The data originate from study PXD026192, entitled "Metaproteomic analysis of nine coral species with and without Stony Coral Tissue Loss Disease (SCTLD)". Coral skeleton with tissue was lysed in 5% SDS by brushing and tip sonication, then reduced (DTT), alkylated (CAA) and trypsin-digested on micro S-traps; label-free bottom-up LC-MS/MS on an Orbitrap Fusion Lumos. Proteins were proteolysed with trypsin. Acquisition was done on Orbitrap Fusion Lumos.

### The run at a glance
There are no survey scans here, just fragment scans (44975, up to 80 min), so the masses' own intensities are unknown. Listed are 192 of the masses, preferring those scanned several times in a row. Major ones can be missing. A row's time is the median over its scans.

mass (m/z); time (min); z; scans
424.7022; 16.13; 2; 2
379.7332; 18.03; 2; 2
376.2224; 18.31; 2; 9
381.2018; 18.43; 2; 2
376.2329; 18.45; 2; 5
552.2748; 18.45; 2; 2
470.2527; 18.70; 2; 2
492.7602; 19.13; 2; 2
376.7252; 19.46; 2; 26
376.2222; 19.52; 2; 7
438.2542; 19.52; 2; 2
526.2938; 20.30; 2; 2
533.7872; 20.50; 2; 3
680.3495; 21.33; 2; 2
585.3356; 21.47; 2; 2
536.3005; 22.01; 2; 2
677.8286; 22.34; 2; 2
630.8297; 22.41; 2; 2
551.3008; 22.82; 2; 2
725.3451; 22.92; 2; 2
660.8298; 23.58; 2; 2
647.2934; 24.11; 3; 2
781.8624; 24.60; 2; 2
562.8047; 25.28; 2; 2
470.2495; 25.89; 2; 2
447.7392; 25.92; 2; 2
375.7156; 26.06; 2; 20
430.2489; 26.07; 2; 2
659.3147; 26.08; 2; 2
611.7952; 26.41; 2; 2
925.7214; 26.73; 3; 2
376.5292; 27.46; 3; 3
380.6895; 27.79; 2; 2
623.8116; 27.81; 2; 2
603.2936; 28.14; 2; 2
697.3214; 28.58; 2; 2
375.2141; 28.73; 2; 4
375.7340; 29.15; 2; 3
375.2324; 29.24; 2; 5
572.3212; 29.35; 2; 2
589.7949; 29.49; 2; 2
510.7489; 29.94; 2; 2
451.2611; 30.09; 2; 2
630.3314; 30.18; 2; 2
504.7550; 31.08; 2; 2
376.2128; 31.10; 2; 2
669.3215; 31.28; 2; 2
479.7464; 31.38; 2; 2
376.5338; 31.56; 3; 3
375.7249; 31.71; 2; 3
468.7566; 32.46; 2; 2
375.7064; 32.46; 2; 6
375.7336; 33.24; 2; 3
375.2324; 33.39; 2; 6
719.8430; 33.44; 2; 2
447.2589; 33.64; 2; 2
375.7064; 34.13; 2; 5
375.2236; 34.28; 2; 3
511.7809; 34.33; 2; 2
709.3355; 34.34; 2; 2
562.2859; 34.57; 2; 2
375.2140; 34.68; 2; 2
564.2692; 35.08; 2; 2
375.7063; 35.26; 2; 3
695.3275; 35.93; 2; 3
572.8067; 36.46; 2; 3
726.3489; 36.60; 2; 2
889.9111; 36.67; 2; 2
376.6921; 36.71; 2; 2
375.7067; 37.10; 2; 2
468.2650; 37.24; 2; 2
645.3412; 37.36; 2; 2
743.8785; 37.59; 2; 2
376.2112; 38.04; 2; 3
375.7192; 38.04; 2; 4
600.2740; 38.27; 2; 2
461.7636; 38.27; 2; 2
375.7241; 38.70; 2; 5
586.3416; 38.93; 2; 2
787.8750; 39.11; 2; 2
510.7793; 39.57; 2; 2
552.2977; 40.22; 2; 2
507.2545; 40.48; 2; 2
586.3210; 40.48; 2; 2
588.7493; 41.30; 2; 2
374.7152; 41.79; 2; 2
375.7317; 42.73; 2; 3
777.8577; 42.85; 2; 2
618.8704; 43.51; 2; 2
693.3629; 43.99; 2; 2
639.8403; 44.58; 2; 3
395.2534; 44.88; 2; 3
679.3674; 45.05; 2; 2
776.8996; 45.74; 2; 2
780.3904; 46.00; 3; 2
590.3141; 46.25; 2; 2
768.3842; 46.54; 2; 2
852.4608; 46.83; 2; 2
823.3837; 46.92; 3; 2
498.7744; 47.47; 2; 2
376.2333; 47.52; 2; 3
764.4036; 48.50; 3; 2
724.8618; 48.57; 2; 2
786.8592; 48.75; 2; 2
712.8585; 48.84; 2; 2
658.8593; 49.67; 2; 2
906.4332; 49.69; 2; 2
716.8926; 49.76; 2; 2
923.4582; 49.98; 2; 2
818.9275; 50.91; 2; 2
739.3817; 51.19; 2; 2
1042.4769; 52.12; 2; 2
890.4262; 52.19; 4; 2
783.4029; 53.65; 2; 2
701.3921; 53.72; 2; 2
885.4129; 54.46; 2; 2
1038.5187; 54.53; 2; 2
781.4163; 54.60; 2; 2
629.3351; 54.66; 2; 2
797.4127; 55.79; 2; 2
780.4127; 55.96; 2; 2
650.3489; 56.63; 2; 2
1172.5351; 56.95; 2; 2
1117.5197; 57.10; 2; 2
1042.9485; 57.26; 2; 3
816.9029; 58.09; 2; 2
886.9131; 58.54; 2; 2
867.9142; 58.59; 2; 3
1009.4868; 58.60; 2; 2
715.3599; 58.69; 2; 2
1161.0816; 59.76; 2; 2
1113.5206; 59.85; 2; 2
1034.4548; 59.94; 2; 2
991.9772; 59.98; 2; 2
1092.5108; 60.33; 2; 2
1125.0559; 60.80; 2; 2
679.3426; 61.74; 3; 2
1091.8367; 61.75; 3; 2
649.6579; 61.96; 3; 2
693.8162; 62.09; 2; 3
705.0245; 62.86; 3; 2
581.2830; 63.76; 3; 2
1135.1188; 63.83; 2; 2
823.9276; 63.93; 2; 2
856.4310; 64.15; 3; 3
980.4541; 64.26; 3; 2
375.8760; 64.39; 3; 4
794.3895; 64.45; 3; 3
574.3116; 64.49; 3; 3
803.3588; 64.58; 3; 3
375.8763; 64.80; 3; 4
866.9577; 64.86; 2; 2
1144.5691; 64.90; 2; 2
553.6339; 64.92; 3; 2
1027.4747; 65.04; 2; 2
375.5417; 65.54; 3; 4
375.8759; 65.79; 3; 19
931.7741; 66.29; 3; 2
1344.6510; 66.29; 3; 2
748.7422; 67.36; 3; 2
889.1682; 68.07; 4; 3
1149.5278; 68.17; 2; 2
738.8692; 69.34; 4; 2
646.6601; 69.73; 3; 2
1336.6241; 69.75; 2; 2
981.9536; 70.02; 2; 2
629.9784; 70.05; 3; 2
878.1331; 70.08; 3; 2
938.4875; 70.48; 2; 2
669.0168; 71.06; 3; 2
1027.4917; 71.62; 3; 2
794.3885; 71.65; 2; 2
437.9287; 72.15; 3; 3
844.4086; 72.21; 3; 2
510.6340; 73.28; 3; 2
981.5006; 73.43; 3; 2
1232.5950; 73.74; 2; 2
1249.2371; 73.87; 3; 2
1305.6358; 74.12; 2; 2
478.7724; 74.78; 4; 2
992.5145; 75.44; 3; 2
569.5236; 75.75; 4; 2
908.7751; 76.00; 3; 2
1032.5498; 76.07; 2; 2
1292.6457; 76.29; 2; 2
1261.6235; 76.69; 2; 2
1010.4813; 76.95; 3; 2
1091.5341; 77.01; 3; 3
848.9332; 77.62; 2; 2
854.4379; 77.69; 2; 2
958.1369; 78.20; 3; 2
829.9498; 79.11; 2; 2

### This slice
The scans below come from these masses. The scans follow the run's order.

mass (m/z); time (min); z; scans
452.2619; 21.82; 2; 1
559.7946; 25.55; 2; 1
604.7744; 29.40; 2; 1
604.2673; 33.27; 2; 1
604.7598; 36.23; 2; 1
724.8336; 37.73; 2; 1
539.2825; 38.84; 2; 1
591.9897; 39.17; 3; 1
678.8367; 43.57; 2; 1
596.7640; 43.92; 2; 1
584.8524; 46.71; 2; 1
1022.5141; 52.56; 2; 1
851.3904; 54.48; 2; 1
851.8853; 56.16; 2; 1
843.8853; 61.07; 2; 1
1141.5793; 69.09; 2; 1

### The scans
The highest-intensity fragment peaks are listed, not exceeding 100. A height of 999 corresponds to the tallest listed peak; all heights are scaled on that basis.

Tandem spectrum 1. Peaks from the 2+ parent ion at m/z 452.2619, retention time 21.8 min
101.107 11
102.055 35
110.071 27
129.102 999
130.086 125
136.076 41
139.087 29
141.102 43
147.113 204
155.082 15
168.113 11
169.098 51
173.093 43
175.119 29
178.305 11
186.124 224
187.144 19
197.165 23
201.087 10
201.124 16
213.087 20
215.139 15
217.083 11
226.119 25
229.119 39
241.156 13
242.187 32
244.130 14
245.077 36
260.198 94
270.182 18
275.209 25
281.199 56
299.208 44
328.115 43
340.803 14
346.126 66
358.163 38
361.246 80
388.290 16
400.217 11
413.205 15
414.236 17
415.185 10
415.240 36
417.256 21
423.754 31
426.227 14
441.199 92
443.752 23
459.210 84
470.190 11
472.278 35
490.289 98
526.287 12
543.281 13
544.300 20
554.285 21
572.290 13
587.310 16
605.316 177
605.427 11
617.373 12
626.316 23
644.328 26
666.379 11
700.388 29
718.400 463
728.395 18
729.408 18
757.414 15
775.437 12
Putative peptide: GKLDETLK - near certain
Annotation: immonium K (101.107) | immonium E (102.055) | y1-H2O (129.102) | y1-NH3 (130.086) | y1 (147.113) | b2-H2O (168.113) | b2-NH3 (169.098) | b2 (186.124) | int. TL-CO (187.144) | int. LD-CO (201.124) | int. TL (215.139) | int. DE-CO (217.083) | int. LD (229.119) | y2-H2O (242.187) | int. DE (245.077) | y2 (260.198) | b3-H2O (281.199) | b3 (299.208) | int. DET-H2O (328.115) | int. DET (346.126) | int. LDE (358.163) | y3 (361.246) | b4 (414.236) | y7-NH3^2 (415.240) | y7^2 (423.754) | parent-NH3^2 (443.752) | int. LDET (459.210) | y4-H2O (472.278) | y4 (490.289) | b5 (543.281) | y5-H2O (587.310) | y5 (605.316) | b6-H2O (626.316) | b6 (644.328) | y6-H2O (700.388) | y6 (718.400) | b7 (757.414)

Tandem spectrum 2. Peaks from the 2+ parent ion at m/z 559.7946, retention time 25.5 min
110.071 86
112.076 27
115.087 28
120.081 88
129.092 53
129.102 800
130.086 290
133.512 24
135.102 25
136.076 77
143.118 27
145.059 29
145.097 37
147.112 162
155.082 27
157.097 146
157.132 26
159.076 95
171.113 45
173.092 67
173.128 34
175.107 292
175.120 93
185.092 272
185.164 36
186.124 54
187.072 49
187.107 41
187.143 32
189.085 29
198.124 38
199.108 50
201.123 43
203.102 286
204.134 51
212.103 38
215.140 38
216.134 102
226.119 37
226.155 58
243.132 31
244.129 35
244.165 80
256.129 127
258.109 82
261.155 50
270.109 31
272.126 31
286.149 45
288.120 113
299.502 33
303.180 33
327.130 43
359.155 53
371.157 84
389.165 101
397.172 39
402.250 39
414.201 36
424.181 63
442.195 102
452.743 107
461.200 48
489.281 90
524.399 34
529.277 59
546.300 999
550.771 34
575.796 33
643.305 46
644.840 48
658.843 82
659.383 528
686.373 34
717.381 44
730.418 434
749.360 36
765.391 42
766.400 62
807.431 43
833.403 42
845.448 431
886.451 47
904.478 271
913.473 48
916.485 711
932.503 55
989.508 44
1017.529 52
Putative peptide: TTADALGSVQR - near certain
Annotation: int. LG-CO (143.118) | int. GS (145.059) | int. TA-CO (145.097) | int. TA-H2O (155.082) | int. AD-CO (159.076) | int. LG (171.113) | int. TA (173.092) | a2 (175.107) | y1 (175.120) | b2-H2O (185.092) | int. AD (187.072) | int. SV (187.107) | b2 (203.102) | int. GSV-H2O (226.119) | int. GSV (244.129) | b3-H2O (256.129) | int. ADA (258.109) | int. TAD-H2O (270.109) | y2-NH3 (286.149) | int. TAD (288.120) | y2 (303.180) | int. TADA (359.155) | b4-H2O (371.157) | b4 (389.165) | y3 (402.250) | b5-H2O (442.195) | y4 (489.281) | y5-NH3 (529.277) | y5 (546.300) | y6 (659.383) | y7 (730.418) | y8 (845.448) | y9 (916.485) | y10 (1017.529)

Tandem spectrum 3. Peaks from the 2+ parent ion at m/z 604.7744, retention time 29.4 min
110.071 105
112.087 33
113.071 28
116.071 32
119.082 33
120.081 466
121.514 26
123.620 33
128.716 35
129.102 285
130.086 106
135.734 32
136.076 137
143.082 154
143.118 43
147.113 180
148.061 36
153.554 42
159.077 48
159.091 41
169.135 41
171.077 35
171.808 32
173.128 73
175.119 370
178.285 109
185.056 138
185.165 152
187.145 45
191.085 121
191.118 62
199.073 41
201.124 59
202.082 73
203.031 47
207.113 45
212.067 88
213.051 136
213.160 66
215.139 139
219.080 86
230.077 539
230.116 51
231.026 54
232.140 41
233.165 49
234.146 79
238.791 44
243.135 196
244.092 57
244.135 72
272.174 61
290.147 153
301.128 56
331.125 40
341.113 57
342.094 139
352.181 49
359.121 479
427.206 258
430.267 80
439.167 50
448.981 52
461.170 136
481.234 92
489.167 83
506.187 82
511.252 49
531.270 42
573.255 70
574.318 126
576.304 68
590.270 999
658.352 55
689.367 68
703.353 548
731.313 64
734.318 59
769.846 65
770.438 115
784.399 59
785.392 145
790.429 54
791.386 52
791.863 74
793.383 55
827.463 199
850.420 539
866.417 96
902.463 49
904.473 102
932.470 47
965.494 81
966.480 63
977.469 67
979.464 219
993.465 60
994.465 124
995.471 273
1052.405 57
Putative peptide: not identified

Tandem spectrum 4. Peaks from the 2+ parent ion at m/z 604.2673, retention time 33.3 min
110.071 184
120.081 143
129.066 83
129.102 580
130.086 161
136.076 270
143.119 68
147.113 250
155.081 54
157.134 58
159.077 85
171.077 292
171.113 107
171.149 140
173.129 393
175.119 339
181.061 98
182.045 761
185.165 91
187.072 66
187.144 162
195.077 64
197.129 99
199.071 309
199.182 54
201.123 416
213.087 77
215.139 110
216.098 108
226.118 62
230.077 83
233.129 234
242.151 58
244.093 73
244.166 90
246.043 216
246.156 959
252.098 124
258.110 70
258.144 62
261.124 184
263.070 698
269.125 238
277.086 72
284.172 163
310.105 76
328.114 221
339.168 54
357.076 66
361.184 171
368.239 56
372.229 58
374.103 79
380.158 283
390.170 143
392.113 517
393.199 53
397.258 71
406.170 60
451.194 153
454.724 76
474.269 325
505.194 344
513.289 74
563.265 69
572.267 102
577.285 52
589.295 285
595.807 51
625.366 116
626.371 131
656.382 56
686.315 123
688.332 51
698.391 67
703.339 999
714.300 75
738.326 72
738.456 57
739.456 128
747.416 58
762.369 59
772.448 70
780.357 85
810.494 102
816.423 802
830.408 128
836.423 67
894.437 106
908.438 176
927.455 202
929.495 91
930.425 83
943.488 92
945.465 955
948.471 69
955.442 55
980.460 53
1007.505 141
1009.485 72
Putative peptide: DM[Oxidation]ELNDLN[Deamidated]AR - near certain
Annotation: y1 (175.119) | b2-CH4SO (199.071) | y2 (246.156) | b2 (263.070) | b3-CH4SO (328.114) | y3 (361.184) | b3-H2O (374.103) | int. M[Oxidation]EL (390.170) | b3 (392.113) | y4 (474.269) | b4 (505.194) | y5-NH3 (572.267) | y5 (589.295) | y6-NH3 (686.315) | y6 (703.339) | y7 (816.423) | y8-H2O (927.455) | y8 (945.465)

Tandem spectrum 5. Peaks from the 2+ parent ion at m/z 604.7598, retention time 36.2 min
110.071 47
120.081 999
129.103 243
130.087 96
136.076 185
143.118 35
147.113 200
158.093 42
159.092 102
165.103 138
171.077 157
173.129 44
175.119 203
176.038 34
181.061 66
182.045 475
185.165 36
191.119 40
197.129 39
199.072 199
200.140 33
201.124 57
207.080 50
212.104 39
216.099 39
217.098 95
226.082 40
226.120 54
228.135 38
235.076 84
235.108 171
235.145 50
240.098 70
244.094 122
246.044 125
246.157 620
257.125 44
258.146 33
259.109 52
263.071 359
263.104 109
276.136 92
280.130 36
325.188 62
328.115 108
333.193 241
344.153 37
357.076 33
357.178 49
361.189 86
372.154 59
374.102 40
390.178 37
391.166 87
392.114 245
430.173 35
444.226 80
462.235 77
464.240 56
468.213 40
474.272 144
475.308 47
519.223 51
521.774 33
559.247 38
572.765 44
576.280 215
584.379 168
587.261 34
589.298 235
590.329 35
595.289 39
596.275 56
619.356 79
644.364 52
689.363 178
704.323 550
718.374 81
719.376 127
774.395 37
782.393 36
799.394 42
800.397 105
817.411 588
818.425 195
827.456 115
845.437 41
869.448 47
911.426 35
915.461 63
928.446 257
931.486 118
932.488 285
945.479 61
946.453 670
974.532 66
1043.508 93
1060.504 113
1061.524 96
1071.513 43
Against scan 4, the neutral mass is about 0.99 Da heavier. Recurring here: that scan's b2, b3, y1, y2, y3, y4 and y5. Moved by the same mass: scan 4's y6 to 704.323, y7 to 817.411, y8 to 946.453.
Putative peptide: DM[Oxidation]ELN[Deamidated]DLN[Deamidated]AR - near certain
Annotation: y1-NH3 (158.093) | y1 (175.119) | b2-CH4SO (199.072) | a2 (235.076) | y2 (246.157) | b2 (263.071) | b3-CH4SO (328.115) | y3-NH3 (344.153) | y3 (361.189) | b3-H2O (374.102) | b3 (392.114) | y4 (474.272) | parent-CH4SO^2 (572.765) | y5 (589.298) | y6 (704.323) | y7-H2O (799.394) | y7 (817.411) | y8-H2O (928.446) | y8 (946.453)

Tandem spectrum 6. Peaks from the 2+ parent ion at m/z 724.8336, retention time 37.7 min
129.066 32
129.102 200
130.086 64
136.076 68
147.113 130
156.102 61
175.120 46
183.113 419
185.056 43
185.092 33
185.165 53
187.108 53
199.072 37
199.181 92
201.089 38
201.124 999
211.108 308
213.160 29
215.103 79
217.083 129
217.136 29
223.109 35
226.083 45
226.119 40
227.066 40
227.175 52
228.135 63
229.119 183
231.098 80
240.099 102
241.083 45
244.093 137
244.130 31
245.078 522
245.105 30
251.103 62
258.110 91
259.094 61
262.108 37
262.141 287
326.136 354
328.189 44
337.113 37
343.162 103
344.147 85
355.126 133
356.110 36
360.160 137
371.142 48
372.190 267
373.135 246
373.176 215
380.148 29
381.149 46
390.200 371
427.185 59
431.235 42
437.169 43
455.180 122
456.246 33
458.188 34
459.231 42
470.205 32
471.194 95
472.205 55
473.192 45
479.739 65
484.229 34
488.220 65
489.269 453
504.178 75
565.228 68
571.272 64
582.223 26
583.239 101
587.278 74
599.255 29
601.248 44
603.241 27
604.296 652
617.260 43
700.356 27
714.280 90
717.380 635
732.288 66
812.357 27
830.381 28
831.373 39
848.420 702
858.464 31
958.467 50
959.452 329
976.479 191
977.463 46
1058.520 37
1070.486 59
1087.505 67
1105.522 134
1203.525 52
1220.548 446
Putative peptide: EVDEQMLN[Deamidated]VQN[Deamidated]K - near certain
Annotation: y1-H2O (129.102) | y1-NH3 (130.086) | y1 (147.113) | int. VD-CO (187.108) | a2 (201.124) | b2-H2O (211.108) | int. VD (215.103) | int. DE-CO (217.083) | int. DE-H2O (227.066) | int. VQ (228.135) | b2 (229.119) | int. EQ-H2O (240.099) | int. QN[Deamidated] (244.093) | y2-H2O (244.130) | int. DE (245.078) | int. EQ (258.110) | y2 (262.141) | b3-H2O (326.136) | int. LN[Deamidated]V (328.189) | int. N[Deamidated]VQ (343.162) | b3 (344.147) | int. DEQ-H2O (355.126) | int. MLN[Deamidated] (360.160) | y3-H2O (372.190) | int. DEQ (373.135) | y3-NH3 (373.176) | y3 (390.200) | b4-H2O (455.180) | int. LN[Deamidated]VQ (456.246) | int. N[Deamidated]VQN[Deamidated] (458.188) | int. MLN[Deamidated]V (459.231) | int. VDEQ (472.205) | b4 (473.192) | int. QMLN[Deamidated] (488.220) | y4 (489.269) | int. DEQM (504.178) | b5-H2O (583.239) | b5 (601.248) | y5 (604.296) | y6-NH3 (700.356) | b6-H2O (714.280) | y6 (717.380) | b6 (732.288) | y7 (848.420) | y8-NH3 (959.452) | y8 (976.479) | y9-H2O (1087.505) | y9 (1105.522) | y10-NH3 (1203.525) | y10 (1220.548)

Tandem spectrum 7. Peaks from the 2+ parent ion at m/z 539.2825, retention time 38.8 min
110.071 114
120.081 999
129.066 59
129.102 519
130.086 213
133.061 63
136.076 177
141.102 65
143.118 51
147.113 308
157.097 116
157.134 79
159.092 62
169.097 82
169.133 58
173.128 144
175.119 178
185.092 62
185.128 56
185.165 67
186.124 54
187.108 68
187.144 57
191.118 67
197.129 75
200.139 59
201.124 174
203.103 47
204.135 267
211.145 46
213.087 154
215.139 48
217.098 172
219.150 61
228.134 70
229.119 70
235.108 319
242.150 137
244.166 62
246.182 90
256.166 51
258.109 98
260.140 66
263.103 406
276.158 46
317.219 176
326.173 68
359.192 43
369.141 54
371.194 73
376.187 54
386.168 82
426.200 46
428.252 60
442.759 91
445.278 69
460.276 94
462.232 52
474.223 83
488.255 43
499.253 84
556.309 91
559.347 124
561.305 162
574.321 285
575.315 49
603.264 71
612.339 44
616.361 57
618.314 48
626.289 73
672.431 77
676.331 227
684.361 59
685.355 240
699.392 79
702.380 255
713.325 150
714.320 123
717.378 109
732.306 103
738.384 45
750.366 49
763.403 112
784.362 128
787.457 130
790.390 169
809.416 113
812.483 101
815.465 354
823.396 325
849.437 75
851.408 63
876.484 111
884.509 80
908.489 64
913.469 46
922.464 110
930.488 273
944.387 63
Putative peptide: FDLQEQIGK - near certain
Annotation: immonium F (120.081) | y1-H2O (129.102) | y1-NH3 (130.086) | y1 (147.113) | y2-H2O (186.124) | y2-NH3 (187.108) | y2 (204.135) | a2 (235.108) | b2 (263.103) | y3 (317.219) | int. LQE (371.194) | b3 (376.187) | int. QEQ (386.168) | y4-NH3 (428.252) | y4 (445.278) | int. LQEQ (499.253) | y5-H2O (556.309) | y5 (574.321) | y6-NH3 (685.355) | y6 (702.380) | y7 (815.465) | y8-NH3 (913.469) | y8 (930.488)

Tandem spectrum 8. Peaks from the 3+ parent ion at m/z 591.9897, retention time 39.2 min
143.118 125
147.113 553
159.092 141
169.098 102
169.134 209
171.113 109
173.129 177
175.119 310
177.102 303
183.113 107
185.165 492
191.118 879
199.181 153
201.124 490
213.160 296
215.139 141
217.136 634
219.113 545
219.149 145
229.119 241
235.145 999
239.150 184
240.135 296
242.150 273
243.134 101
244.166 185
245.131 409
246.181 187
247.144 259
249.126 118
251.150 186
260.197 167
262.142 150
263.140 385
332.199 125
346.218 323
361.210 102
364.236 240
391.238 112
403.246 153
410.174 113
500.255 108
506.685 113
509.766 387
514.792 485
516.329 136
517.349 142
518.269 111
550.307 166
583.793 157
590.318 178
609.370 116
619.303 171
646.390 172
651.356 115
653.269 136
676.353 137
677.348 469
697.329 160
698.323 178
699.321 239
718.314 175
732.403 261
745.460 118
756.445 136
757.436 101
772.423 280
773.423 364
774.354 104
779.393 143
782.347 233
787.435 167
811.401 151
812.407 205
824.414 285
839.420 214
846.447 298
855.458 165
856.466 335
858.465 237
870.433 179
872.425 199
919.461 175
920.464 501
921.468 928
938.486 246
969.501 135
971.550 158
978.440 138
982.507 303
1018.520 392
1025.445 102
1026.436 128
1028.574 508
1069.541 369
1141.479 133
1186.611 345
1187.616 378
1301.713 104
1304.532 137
Putative peptide: AFIQKPAPPFSGTAVN[Deamidated]K - near certain
Annotation: y1 (147.113) | a2 (191.118) | b2 (219.113) | y2 (262.142) | b3 (332.199) | y3 (361.210) | y10^2 (509.766) | y6 (590.318) | y7 (677.348) | b7 (756.445) | y8 (824.414) | y9 (921.468) | y10 (1018.520) | y12 (1186.611) | y12 13C (1187.616)

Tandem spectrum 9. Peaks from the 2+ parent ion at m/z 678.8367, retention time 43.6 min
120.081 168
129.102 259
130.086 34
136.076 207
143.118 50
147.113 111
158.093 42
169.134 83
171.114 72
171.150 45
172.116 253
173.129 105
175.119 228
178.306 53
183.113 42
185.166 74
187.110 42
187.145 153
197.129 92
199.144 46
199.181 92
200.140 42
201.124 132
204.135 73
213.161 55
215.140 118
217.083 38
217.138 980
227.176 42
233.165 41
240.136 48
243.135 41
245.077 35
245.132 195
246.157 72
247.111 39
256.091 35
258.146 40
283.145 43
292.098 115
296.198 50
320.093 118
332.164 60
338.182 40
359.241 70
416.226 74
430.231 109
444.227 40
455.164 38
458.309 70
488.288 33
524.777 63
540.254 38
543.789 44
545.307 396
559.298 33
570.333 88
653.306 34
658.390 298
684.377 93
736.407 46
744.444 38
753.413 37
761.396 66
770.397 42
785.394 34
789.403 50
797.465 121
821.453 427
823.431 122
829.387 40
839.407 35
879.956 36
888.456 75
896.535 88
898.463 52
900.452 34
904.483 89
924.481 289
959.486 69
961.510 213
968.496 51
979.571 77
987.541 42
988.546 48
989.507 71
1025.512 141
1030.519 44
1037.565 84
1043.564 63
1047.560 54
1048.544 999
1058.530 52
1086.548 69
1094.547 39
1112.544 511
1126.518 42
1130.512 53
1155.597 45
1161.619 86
Putative peptide: MISGM[Oxidation]YLGELAR - near certain
Annotation: immonium Y (136.076) | y1-NH3 (158.093) | y1 (175.119) | a2 (217.138) | int. ISG-H2O (240.136) | b2 (245.132) | y2 (246.157) | int. ISG (258.146) | int. SGM[Oxidation] (292.098) | b3 (332.164) | y3 (359.241) | int. SGM[Oxidation]Y (455.164) | y4 (488.288) | y5 (545.307) | y6 (658.390) | y7 (821.453) | y9-CH4SO (961.510) | y8 (968.496) | y9 (1025.512) | y10-CH4SO (1048.544) | y10 (1112.544)

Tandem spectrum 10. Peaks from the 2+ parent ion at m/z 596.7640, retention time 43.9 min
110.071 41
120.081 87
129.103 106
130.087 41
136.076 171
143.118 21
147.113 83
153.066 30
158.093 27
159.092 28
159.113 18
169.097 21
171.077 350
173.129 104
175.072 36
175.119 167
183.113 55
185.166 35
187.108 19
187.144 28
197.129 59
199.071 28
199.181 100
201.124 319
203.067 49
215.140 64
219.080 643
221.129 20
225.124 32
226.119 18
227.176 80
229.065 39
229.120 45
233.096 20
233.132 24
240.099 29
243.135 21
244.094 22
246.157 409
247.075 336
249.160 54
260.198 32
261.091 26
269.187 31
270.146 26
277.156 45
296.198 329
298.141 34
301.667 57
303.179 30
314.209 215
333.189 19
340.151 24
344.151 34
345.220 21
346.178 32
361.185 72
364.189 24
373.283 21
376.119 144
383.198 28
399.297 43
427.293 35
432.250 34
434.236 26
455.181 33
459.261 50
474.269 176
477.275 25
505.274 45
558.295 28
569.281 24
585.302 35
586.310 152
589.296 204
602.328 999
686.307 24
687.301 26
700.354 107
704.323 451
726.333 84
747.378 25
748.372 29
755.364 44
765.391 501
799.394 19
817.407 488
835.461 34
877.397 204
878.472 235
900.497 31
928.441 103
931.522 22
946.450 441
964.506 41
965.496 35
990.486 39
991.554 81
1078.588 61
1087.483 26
Relative to scan 4, the neutral mass is about 15.01 Da lighter. Recurring here: that scan's y1, y2, y3, y4 and y5.
Putative peptide: DMELN[Deamidated]DLN[Deamidated]AR - near certain
Annotation: y1-NH3 (158.093) | y1 (175.119) | a2 (219.080) | b2-H2O (229.065) | y2 (246.157) | b2 (247.075) | y3 (361.185) | b3 (376.119) | y4 (474.269) | y5 (589.296) | y6-H2O (686.307) | y6-NH3 (687.301) | y6 (704.323) | y7-H2O (799.394) | y7 (817.407) | y8-H2O (928.441) | y8 (946.450)

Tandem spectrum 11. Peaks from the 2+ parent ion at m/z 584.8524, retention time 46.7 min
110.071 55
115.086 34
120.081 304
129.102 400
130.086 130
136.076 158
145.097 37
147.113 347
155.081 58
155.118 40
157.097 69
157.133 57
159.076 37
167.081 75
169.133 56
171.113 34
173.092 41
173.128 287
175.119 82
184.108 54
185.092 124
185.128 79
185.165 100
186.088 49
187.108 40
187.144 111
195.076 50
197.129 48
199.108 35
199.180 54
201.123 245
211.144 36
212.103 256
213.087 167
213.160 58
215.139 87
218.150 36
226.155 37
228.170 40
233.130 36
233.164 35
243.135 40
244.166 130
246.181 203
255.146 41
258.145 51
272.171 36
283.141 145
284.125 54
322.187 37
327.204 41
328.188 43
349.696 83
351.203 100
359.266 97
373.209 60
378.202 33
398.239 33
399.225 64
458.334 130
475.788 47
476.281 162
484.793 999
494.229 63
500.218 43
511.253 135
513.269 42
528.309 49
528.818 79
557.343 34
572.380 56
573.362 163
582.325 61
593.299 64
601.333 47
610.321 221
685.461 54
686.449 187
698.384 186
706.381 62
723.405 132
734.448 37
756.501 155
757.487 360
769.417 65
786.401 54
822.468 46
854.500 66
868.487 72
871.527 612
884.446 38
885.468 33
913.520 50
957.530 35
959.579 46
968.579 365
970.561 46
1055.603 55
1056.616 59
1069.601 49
Putative peptide: LSPNALN[Deamidated]IVVK - very likely / LSPN[Deamidated]ALNIVVK - long shot
The fragments leave the site open.
Annotation (best match): y1-H2O (129.102) | y1-NH3 (130.086) | y1 (147.113) | int. SP-CO (157.097) | int. AL-CO (157.133) | int. SP-H2O (167.081) | a2 (173.128) | int. PN-CO (184.108) | int. SP (185.092) | int. AL (185.128) | int. IV-CO (185.165) | int. NA (186.088) | b2 (201.123) | int. PN (212.103) | int. IV (213.160) | y2-H2O (228.170) | y2 (246.181) | int. PNA (283.141) | int. N[Deamidated]IV (328.188) | y4 (458.334) | y9-NH3^2 (476.281) | y9^2 (484.793) | int. PNALN[Deamidated] (511.253) | y10^2 (528.309) | y5 (573.362) | y6 (686.449) | y7 (757.487) | y8-NH3 (854.500) | y8 (871.527) | y9 (968.579) | y10 (1055.603)

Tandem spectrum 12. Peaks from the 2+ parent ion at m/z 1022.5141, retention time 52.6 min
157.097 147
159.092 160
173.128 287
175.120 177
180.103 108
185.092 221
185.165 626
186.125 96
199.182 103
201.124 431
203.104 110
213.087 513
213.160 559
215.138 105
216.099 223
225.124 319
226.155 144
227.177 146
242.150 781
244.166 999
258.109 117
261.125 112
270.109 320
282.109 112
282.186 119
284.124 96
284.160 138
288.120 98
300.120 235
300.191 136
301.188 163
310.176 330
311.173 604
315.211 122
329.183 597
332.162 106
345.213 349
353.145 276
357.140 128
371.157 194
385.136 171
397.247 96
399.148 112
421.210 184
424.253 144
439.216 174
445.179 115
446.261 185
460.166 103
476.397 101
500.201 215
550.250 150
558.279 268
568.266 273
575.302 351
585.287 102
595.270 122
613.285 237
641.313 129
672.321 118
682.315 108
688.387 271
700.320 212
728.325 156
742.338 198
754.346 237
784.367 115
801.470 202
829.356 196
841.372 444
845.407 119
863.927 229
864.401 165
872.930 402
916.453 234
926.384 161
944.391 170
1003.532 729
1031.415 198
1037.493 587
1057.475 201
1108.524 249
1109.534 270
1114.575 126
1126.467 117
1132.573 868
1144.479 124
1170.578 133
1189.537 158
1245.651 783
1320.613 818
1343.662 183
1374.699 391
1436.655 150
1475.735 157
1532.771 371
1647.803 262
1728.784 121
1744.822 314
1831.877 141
Putative peptide: VISPDGTELESEIIETSPK - very likely
Annotation: a2 (185.165) | b2 (213.160) | y2-H2O (226.155) | y2 (244.166) | int. PDG (270.109) | int. SPD-H2O (282.109) | b3-H2O (282.186) | int. GTE (288.120) | int. SPD (300.120) | b3 (300.191) | int. SPDG (357.140) | int. PDGT (371.157) | b4 (397.247) | int. PDGTE (500.201) | y10-NH3^2 (558.279) | int. PDGTEL (613.285) | y16-H2O^2 (863.927) | y16^2 (872.930) | y17^2 (916.453) | y9 (1003.532) | y10-H2O (1114.575) | y10 (1132.573) | y11 (1245.651) | y12 (1374.699) | y13 (1475.735) | y14 (1532.771) | y15 (1647.803) | y17 (1831.877)

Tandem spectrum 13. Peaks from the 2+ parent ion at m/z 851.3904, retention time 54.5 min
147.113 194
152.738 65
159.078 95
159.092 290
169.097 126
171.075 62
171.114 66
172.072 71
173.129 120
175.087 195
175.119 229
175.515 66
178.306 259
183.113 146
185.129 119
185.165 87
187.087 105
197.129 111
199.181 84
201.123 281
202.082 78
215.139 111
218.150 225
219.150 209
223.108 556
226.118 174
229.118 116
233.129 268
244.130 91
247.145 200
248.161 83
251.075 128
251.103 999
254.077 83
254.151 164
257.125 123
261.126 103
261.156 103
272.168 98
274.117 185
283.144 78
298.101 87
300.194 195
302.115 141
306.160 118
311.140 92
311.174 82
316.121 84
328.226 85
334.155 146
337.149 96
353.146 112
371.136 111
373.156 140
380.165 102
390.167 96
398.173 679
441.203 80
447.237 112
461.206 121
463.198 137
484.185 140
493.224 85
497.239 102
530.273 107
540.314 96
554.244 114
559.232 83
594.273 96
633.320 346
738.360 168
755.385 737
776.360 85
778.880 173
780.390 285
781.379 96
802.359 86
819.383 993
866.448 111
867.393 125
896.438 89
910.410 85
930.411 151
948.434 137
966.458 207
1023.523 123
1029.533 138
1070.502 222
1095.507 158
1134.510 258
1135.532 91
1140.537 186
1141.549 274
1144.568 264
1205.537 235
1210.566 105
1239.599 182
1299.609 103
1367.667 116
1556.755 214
Putative peptide: SYFVAWEPQM[Oxidation]WNK - near certain
Annotation: y1 (147.113) | immonium W (159.092) | a2 (223.108) | y2-NH3 (244.130) | b2 (251.103) | y2 (261.156) | int. PQM[Oxidation] (373.156) | b3-H2O (380.165) | b3 (398.173) | y3 (447.237) | b4 (497.239) | y4-CH4SO (530.273) | int. PQM[Oxidation]W (559.232) | y4 (594.273) | y6-CH4SO (755.385) | y6-NH3 (802.359) | y6 (819.383) | y7-H2O (930.411) | y7 (948.434) | y8-CH4SO (1070.502) | y8 (1134.510) | y9-CH4SO (1141.549) | y9 (1205.537)

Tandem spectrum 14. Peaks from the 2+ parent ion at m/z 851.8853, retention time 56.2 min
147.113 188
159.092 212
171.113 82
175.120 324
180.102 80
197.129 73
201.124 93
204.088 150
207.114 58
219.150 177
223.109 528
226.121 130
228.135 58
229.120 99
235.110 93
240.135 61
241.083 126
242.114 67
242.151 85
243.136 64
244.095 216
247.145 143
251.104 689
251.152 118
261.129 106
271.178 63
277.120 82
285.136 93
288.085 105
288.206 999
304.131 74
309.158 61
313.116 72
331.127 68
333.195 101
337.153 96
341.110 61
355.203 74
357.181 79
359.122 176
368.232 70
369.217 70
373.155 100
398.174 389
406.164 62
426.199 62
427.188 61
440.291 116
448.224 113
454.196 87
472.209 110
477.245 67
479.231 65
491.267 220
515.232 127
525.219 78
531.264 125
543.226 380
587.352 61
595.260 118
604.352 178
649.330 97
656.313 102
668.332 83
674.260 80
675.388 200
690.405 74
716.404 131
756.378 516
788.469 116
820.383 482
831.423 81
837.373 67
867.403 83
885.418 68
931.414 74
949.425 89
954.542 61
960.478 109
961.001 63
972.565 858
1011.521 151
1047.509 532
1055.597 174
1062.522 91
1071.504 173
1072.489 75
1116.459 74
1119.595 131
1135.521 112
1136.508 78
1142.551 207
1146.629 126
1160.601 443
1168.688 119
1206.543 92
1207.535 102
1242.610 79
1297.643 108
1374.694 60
Relative to scan 13, this peptide measures about 0.99 Da heavier. Shared peaks include that scan's b2, b3 and y1. Moved by the same mass: scan 13's y3 to 448.224, y4 to 595.260, y6 to 820.383, y7 to 949.425, y8 to 1135.521.
Putative peptide: SYFVAWEPQM[Oxidation]WN[Deamidated]K - likely
Annotation: y1 (147.113) | immonium W (159.092) | a2 (223.109) | b2 (251.104) | b3 (398.174) | y3 (448.224) | b4-H2O (479.231) | y4-CH4SO (531.264) | y4 (595.260) | y6-CH4SO (756.378) | y6 (820.383) | y7-CH4SO (885.418) | y7-H2O (931.414) | y7 (949.425) | y8-CH4SO (1071.504) | y8 (1135.521) | y9 (1206.543)

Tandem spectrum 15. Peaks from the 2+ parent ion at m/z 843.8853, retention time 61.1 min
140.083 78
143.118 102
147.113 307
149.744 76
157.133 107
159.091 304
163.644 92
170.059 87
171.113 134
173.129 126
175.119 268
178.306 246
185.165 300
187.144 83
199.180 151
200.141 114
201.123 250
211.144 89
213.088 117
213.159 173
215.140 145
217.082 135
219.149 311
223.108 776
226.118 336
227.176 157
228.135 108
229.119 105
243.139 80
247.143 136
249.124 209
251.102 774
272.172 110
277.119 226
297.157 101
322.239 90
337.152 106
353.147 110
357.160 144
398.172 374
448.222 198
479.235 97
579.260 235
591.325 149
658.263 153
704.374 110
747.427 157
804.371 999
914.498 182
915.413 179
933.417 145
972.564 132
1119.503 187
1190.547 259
Compared with scan 13, this peptide measures about 15.01 Da lighter. Shared peaks include scan 13's b2, b3 and y1. Shifted by that mass: that scan's y4 to 579.260, y6 to 804.371, y7 to 933.417, y8 to 1119.503, y9 to 1190.547.
Putative peptide: SYFVAWEPQMWN[Deamidated]K - near certain
Annotation: int. VA-CO (143.118) | y1 (147.113) | immonium W (159.091) | int. VA (171.113) | int. FV-CO (219.149) | a2 (223.108) | int. PQ (226.118) | int. FV (247.143) | b2 (251.102) | int. PQM (357.160) | b3 (398.172) | y3 (448.222) | b4-H2O (479.235) | y4 (579.260) | int. PQMWN[Deamidated] (658.263) | y6 (804.371) | y7-H2O (915.413) | y7 (933.417) | y8 (1119.503) | y9 (1190.547)

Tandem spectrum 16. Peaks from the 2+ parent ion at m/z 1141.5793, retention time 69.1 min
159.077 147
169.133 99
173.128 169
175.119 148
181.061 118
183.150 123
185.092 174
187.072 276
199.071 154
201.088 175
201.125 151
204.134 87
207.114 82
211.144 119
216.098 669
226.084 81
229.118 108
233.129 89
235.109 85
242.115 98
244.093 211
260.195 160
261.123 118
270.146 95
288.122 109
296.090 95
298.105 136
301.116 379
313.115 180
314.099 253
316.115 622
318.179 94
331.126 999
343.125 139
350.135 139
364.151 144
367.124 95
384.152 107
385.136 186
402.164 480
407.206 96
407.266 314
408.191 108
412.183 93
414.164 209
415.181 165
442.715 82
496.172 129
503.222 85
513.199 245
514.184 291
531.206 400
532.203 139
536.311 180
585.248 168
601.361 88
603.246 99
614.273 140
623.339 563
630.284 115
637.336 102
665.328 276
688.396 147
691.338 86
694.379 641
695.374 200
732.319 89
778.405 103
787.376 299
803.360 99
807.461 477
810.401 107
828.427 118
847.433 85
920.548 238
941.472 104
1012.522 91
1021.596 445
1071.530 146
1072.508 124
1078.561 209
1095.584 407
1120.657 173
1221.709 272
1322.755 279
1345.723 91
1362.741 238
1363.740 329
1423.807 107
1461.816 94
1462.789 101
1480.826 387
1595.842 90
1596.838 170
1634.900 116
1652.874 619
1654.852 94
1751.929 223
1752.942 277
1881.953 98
Putative peptide: SQDAEVGDGTTTVTLLASEFLK - near certain
Annotation: int. GT (159.077) | int. TV-CO (173.128) | int. DA (187.072) | b2-NH3 (199.071) | int. AE (201.088) | int. TV (201.125) | b2 (216.098) | int. EV (229.118) | int. QD (244.093) | y2 (260.195) | int. ASE (288.122) | int. DAE-H2O (298.105) | b3-H2O (313.115) | b3-NH3 (314.099) | int. DAE (316.115) | b3 (331.126) | int. SEF (364.151) | b4-H2O (384.152) | b4-NH3 (385.136) | b4 (402.164) | y3 (407.266) | int. DAEV (415.181) | b5-H2O (513.199) | b5-NH3 (514.184) | b5 (531.206) | y4 (536.311) | y5 (623.339) | y6 (694.379) | y7 (807.461) | y8 (920.548) | y9 (1021.596) | y10 (1120.657) | y11 (1221.709) | y12 (1322.755) | y13 (1423.807) | y14 (1480.826) | y15 (1595.842) | y15 13C (1596.838) | y16 (1652.874) | y17 (1751.929) | y17 13C (1752.942)

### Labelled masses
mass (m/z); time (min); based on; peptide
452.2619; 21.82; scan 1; GKLDETLK
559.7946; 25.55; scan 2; TTADALGSVQR
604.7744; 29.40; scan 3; unknown
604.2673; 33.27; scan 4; DM[Oxidation]ELNDLN[Deamidated]AR
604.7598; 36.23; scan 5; DM[Oxidation]ELN[Deamidated]DLN[Deamidated]AR
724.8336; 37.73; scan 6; EVDEQMLN[Deamidated]VQN[Deamidated]K
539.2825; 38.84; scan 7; FDLQEQIGK
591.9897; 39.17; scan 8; AFIQKPAPPFSGTAVN[Deamidated]K
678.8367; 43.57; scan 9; MISGM[Oxidation]YLGELAR
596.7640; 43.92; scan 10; DMELN[Deamidated]DLN[Deamidated]AR
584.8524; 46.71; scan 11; LSPNALN[Deamidated]IVVK (site uncertain)
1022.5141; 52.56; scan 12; VISPDGTELESEIIETSPK
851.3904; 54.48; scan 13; SYFVAWEPQM[Oxidation]WNK
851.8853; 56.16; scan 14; SYFVAWEPQM[Oxidation]WN[Deamidated]K (uncertain)
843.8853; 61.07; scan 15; SYFVAWEPQMWN[Deamidated]K
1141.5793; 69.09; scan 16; SQDAEVGDGTTTVTLLASEFLK